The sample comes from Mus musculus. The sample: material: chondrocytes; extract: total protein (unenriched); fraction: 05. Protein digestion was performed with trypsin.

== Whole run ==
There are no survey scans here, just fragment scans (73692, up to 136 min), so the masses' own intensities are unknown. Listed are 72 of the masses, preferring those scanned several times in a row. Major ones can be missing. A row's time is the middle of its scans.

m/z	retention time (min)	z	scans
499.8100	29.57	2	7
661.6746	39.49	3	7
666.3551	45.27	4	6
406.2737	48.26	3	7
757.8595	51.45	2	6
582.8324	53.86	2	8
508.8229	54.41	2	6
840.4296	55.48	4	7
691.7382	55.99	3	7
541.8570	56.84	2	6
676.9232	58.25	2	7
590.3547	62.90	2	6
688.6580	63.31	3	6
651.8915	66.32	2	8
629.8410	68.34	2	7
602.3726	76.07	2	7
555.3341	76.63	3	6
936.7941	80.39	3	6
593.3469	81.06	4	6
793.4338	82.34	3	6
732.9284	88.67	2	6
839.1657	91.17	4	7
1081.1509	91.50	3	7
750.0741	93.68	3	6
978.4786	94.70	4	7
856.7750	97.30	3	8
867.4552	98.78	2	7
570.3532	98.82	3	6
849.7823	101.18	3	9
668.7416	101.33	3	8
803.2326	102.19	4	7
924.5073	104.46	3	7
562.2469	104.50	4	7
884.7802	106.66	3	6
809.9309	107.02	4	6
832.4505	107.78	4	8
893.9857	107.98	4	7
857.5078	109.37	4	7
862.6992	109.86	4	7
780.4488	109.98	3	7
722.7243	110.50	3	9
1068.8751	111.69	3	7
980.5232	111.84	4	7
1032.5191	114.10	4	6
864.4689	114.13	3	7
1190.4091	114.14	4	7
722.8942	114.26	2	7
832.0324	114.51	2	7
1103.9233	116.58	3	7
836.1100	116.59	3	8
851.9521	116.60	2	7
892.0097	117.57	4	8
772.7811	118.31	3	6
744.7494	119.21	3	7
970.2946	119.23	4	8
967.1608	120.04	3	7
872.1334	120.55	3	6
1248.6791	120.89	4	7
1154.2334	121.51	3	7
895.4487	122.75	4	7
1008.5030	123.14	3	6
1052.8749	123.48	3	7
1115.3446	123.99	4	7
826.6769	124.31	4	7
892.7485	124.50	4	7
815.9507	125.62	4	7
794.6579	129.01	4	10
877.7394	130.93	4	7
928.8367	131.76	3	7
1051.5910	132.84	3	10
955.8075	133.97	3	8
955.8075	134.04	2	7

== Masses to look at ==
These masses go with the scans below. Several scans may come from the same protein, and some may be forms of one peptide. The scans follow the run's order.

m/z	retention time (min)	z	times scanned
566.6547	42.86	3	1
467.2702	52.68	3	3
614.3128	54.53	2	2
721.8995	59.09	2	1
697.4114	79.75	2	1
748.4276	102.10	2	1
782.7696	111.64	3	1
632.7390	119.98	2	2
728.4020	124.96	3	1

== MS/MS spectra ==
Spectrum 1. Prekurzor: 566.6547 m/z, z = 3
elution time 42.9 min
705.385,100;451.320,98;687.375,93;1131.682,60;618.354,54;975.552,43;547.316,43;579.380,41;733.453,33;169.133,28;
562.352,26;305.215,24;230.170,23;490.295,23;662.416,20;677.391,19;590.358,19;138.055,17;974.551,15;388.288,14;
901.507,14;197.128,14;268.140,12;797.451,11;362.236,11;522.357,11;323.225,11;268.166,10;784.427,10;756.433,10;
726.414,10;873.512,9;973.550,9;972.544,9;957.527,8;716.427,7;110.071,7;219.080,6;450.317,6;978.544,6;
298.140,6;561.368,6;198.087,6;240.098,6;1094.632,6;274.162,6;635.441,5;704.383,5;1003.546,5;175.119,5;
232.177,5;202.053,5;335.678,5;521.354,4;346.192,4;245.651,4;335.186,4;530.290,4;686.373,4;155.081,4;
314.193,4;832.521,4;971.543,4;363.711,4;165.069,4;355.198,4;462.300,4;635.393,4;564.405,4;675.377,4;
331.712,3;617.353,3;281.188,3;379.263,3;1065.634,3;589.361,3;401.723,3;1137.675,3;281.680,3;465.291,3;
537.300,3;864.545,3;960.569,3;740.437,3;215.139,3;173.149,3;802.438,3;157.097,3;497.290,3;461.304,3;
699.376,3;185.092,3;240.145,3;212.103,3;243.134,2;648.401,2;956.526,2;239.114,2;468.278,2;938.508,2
Possible sequences:
1) [TMTpro]-GQGASPVAM[Oxidation]QK[TMTpro] [0.99]
Assignments: 451.320 is y1 +K[TMTpro], 579.380 is y2 +Q, 726.414 is y3 +M[Oxidation], 363.711 is y3^2, 797.451 is y4 +A, 497.290 is y6^2 +PV, 362.236 is b1 +[TMTpro]-G, 490.295 is b2 +Q, 547.316 is b3 +G, 618.354 is b4 +A, 705.385 is b5 +S, 802.438 is b6 +P, 901.507 is b7 +V, 972.544 is b8 +A, 561.368 is y2-H2O, 562.352 is y2-NH3, 281.680 is y2-NH3^2, 662.416 is y3-CH4SO, 331.712 is y3-CH4SO^2, 355.198 is y3-NH3^2, 733.453 is y4-CH4SO, 832.521 is y5-CH4SO, 465.291 is y6-CH4SO^2, 530.290 is b3-NH3, 687.375 is b5-H2O, 784.427 is b6-H2O, 462.300 is a2, 590.358 is a4, 677.391 is a5, 873.512 is a7, 157.097 is int SP-CO, 169.133 is int PV-CO, 185.092 is int SP, 197.128 is int PV, 219.080 is int AM[Oxidation], 268.166 is int PVA, 305.215 is cleaved tag, 973.550 is b8 M+1

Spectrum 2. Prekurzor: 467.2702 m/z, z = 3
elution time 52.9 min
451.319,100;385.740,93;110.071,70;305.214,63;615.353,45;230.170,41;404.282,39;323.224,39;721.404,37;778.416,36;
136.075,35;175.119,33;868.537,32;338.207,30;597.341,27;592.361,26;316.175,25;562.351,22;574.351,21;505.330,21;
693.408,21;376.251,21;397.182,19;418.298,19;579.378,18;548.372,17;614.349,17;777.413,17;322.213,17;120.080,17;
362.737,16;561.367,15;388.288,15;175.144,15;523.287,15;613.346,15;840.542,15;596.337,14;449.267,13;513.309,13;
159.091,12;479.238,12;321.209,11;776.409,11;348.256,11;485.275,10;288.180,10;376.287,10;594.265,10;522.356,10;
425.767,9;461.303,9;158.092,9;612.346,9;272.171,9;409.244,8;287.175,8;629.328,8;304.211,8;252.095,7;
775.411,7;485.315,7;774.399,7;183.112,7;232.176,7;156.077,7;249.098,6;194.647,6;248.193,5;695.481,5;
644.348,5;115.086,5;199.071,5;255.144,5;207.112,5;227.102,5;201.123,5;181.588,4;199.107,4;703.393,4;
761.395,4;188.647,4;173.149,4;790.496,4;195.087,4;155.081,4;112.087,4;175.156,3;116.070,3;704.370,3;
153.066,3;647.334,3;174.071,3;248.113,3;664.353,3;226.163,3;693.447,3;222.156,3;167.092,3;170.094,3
Possible sequences: no confident match

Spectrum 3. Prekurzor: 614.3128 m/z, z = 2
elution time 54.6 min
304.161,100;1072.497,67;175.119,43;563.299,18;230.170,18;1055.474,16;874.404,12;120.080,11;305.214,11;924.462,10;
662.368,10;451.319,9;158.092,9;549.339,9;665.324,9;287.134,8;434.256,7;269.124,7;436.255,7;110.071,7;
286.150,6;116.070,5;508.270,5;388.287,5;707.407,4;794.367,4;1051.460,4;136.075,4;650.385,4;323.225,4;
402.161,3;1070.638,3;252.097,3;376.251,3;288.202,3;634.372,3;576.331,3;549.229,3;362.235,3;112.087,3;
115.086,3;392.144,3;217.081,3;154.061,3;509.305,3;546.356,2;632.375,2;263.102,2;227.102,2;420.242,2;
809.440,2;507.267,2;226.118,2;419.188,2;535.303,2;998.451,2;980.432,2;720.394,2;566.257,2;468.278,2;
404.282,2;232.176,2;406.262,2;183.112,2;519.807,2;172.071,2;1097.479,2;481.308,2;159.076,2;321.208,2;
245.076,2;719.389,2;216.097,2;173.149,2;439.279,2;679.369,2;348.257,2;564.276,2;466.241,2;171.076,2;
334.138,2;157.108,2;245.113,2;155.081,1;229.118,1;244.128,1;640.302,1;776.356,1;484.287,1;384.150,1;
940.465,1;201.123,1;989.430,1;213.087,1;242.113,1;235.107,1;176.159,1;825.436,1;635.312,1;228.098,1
Possible sequences:
1) [TMTpro]-EEVFDER [0.99]
Assignments: 175.119 is y1 +R, 304.161 is y2 +E, 419.188 is y3 +D, 566.257 is y4 +F, 665.324 is y5 +V, 794.367 is y6 +E, 434.256 is b1 +[TMTpro]-E, 563.299 is b2 +E, 662.368 is b3 +V, 809.440 is b4 +F, 924.462 is b5 +D, 157.108 is y1-H2O, 158.092 is y1-NH3, 286.150 is y2-H2O, 287.134 is y2-NH3, 402.161 is y3-NH3, 549.229 is y4-NH3, 776.356 is y6-H2O, 406.262 is a1, 535.303 is a2, 634.372 is a3, 201.123 is int EV-CO, 217.081 is int DE-CO, 229.118 is int EV, 235.107 is int FD-CO, 245.076 is int DE, 263.102 is int FD, 392.144 is int FDE, 112.087 is imm R-NH3, 120.080 is imm F, 305.214 is cleaved tag

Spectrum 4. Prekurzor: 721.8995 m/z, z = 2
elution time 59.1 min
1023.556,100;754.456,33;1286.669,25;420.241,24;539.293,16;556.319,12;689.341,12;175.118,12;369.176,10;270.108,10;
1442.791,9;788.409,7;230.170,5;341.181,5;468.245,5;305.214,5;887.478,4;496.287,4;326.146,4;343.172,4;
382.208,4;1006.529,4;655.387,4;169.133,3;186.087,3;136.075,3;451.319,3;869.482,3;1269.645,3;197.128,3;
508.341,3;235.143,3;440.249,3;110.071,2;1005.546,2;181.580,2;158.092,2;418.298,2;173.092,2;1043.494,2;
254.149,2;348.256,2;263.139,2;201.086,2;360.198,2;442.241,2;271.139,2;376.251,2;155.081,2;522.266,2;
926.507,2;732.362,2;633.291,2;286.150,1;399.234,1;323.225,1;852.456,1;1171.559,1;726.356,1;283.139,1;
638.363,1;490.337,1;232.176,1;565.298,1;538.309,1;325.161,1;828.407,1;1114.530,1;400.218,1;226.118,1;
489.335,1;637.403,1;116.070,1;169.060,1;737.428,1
Possible sequences:
1) [TMTpro]-DPGDVVPVGQR [0.99]
Assignments: 175.118 is y1 +R, 360.198 is y3 +GQ, 556.319 is y5 +PV, 655.387 is y6 +V, 754.456 is y7 +V, 869.482 is y8 +D, 926.507 is y9 +G, 1023.556 is y10 +P, 420.241 is b1 +[TMTpro]-D, 689.341 is b4 +PGD, 788.409 is b5 +V, 887.478 is b6 +V, 158.092 is y1-NH3, 286.150 is y2-NH3, 343.172 is y3-NH3, 442.241 is y4-NH3, 539.293 is y5-NH3, 638.363 is y6-NH3, 737.428 is y7-NH3, 852.456 is y8-NH3, 1005.546 is y10-H2O, 1006.529 is y10-NH3, 1442.791 is precursor, 155.081 is int PG, 169.133 is int VP-CO, 186.087 is int GQ, 197.128 is int VP, 254.149 is int PVG, 270.108 is int PGD, 369.176 is int PGDV, 382.208 is int PVGQ, 468.245 is int PGDVV, 565.298 is int PGDVVP, 305.214 is cleaved tag

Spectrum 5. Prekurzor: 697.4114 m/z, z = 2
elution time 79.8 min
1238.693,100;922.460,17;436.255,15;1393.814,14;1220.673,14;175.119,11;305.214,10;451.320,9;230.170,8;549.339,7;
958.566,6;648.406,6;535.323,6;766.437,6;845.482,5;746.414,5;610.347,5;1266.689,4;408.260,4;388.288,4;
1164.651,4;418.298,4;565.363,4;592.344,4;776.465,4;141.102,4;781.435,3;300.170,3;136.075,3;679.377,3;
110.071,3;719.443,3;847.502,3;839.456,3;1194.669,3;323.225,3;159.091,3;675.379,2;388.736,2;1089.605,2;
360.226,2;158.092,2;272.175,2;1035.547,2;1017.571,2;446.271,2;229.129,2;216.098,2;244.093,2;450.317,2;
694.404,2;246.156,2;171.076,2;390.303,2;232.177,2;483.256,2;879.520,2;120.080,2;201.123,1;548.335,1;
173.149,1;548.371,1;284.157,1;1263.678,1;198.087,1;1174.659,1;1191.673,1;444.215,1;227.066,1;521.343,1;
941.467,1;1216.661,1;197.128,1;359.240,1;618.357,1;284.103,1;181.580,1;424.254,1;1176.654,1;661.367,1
Possible sequences:
1) [TMTpro]-MLVAGATSIAR [0.99]
Assignments: 175.119 is y1 +R, 246.156 is y2 +A, 359.240 is y3 +I, 446.271 is y4 +S, 618.357 is y6 +AT, 675.379 is y7 +G, 746.414 is y8 +A, 845.482 is y9 +V, 958.566 is y10 +L, 436.255 is b1 +[TMTpro]-M, 549.339 is b2 +L, 648.406 is b3 +V, 719.443 is b4 +A, 776.465 is b5 +G, 847.502 is b6 +A, 158.092 is y1-NH3, 229.129 is y2-NH3, 1017.571 is b8-H2O, 408.260 is a1, 521.343 is a2, 1393.814 is precursor, 305.214 is cleaved tag

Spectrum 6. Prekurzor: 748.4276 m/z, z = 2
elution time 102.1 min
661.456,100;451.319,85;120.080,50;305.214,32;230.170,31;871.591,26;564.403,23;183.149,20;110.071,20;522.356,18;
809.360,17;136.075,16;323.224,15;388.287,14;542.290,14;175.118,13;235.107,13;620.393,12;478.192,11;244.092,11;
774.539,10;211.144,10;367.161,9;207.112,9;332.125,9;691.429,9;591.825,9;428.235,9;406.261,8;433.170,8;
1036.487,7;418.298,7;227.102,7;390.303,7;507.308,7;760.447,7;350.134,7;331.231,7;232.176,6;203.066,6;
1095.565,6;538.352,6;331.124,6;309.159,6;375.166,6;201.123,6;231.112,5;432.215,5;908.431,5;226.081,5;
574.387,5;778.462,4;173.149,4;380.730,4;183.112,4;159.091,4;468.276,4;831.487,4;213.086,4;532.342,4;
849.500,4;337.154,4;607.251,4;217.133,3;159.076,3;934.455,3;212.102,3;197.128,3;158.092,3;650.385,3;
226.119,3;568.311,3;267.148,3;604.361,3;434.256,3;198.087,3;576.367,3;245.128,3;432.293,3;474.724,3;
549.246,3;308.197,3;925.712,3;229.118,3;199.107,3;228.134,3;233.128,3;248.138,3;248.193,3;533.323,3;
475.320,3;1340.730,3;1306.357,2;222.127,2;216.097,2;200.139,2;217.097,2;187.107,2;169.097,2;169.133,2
Possible sequences:
1) FSDQFPLPLK[TMTpro] [0.99]
Assignments: 451.319 is y1 +K[TMTpro], 564.403 is y2 +L, 661.456 is y3 +P, 774.539 is y4 +L, 871.591 is y5 +P, 235.107 is b2 +FS, 350.134 is b3 +D, 478.192 is b4 +Q, 217.097 is b2-H2O, 332.125 is b3-H2O, 607.251 is b5-H2O, 207.112 is a2, 308.197 is int PLP, 331.124 is int SDQ, 120.080 is imm F, 305.214 is cleaved tag

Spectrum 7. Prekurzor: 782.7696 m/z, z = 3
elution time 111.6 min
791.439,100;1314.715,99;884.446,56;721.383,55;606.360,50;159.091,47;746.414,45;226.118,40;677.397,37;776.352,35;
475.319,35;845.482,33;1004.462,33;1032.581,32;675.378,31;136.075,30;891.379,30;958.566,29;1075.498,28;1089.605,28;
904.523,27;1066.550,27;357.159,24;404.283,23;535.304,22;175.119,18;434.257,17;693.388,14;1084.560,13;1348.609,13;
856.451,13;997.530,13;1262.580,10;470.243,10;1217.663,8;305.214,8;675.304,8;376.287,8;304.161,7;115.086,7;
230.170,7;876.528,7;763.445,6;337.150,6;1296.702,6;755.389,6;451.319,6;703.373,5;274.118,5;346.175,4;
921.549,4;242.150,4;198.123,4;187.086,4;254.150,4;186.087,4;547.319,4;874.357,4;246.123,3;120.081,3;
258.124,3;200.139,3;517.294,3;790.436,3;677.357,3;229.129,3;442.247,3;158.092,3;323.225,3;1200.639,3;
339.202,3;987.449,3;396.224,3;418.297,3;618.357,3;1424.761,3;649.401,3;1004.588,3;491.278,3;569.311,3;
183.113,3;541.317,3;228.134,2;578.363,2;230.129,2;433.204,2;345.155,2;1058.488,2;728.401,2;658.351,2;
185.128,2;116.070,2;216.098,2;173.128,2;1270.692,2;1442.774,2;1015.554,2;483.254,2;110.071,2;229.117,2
Against scan 5, the neutral mass is about 952.48 Da heavier. Recurring here: that scan's y1, y6, y7, y8, y9 and y10.
Possible sequences:
1) [TMTpro]-VAMANIQPQMLVAGATSIAR [0.99]
Assignments: 175.119 is y1 +R, 547.319 is y5, 618.357 is y6 +A, 675.378 is y7 +G, 746.414 is y8 +A, 845.482 is y9 +V, 958.566 is y10 +L, 1089.605 is y11 +M, 1217.663 is y12 +Q, 1314.715 is y13 +P, 1442.774 is y14 +Q, 404.283 is b1 +[TMTpro]-V, 475.319 is b2 +A, 606.360 is b3 +M, 677.397 is b4 +A, 791.439 is b5 +N, 904.523 is b6 +I, 1032.581 is b7 +Q, 158.092 is y1-NH3, 229.129 is y2-NH3, 658.351 is y7-NH3, 728.401 is y8-H2O, 1200.639 is y12-NH3, 1296.702 is y13-H2O, 1424.761 is y14-H2O, 1015.554 is b7-NH3, 376.287 is a1, 578.363 is a3, 649.401 is a4, 763.445 is a5, 876.528 is a6, 1004.588 is a7, 185.128 is int IA, 186.087 is int AN, 198.123 is int QP-CO, 200.139 is int NI-CO, 226.118 is int QP, 228.134 is int NI, 242.150 is int IQ, 339.202 is int IQP, 357.159 is int PQM, 470.243 is int PQML, 569.311 is int PQMLV, 305.214 is cleaved tag

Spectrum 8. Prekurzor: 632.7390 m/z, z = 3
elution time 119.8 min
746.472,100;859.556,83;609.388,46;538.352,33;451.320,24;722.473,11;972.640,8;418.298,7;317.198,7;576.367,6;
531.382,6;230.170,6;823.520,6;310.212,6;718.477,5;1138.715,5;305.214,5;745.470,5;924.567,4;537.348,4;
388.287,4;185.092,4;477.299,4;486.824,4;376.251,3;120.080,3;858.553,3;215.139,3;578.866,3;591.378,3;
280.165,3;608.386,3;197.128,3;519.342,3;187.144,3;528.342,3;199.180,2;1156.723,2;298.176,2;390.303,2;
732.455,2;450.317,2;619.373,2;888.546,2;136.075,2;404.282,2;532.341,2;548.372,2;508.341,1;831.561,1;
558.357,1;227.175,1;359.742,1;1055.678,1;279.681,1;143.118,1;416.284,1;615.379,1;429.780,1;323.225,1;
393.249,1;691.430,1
Possible sequences:
1) [TMTpro]-ATVGILITTIASK[TMTpro] [0.99]
Assignments: 451.320 is y1 +K[TMTpro], 538.352 is y2 +S, 609.388 is y3 +A, 722.473 is y4 +I, 823.520 is y5 +T, 924.567 is y6 +T, 376.251 is b1 +[TMTpro]-A, 477.299 is b2 +T, 576.367 is b3 +V, 746.472 is b5 +GI, 859.556 is b6 +L, 972.640 is b7 +I, 591.378 is y3-H2O, 558.357 is b3-H2O, 615.379 is b4-H2O, 1055.678 is b8-H2O, 1156.723 is b9-H2O, 548.372 is a3, 718.477 is a5, 831.561 is a6, 187.144 is int IT-CO, 197.128 is int IT-H2O, 199.180 is int IL-CO, 215.139 is int IT, 227.175 is int IL, 305.214 is cleaved tag

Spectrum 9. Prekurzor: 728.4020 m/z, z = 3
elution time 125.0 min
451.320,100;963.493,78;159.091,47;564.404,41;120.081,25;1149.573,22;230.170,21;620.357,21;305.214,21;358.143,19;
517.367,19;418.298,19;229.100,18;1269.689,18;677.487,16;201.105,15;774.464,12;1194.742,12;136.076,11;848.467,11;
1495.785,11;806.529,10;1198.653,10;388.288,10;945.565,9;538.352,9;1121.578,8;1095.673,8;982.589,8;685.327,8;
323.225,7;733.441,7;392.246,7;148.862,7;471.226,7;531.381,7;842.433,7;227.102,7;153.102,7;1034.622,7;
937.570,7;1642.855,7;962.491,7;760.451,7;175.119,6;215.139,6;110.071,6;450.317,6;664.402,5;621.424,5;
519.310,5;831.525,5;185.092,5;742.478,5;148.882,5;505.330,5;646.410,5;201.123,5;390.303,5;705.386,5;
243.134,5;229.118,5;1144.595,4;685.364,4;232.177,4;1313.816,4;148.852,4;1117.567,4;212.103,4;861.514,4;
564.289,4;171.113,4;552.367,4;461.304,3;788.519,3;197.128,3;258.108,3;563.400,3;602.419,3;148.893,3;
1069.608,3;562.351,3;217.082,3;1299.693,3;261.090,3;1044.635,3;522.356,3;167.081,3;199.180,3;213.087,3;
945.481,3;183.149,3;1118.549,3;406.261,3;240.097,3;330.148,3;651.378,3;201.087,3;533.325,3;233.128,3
Possible sequences:
1) [TMTpro]-SLDLDDWPMELIK[TMTpro] [0.99]
Assignments: 451.320 is y1 +K[TMTpro], 564.404 is y2 +I, 677.487 is y3 +L, 806.529 is y4 +E, 937.570 is y5 +M, 1034.622 is y6 +P, 392.246 is b1 +[TMTpro]-S, 505.330 is b2 +L, 620.357 is b3 +D, 733.441 is b4 +L, 848.467 is b5 +D, 963.493 is b6 +D, 1149.573 is b7 +W, 788.519 is y4-H2O, 945.481 is b6-H2O, 1121.578 is a7, 201.105 is int PM-CO, 201.123 is int LD-CO, 215.139 is int EL-CO, 229.100 is int PM, 229.118 is int LD, 243.134 is int EL, 261.090 is int ME, 358.143 is int PME, 471.226 is int PMEL, 159.091 is imm W, 305.214 is cleaved tag

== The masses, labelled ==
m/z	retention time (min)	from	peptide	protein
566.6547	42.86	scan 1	[TMTpro]-GQGASPVAM[Oxidation]QK[TMTpro]	Vcl
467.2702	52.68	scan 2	no label	-
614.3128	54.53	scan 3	[TMTpro]-EEVFDER	Vcl
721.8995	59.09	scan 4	[TMTpro]-DPGDVVPVGQR	Itm2b
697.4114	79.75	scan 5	[TMTpro]-MLVAGATSIAR	Vcl
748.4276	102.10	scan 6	FSDQFPLPLK[TMTpro]	Tnpo1
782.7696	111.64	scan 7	[TMTpro]-VAMANIQPQMLVAGATSIAR	Vcl
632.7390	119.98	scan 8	[TMTpro]-ATVGILITTIASK[TMTpro]	Tnpo1
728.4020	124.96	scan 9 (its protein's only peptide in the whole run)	[TMTpro]-SLDLDDWPMELIK[TMTpro]	Agap1 (rests on one peptide)

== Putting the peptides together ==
- Scans 1, 3, 5 and 7: 4 peptides of Vinculin (Vcl, Q64727). These scans cover residues 342-352, 623-629 and 739-758 of its 1066 residues.
- Scans 6 and 8: 2 peptides of Transportin-1 (Tnpo1, Q8BFY9). These scans cover residues 116-128 and 880-889 of its 898 residues.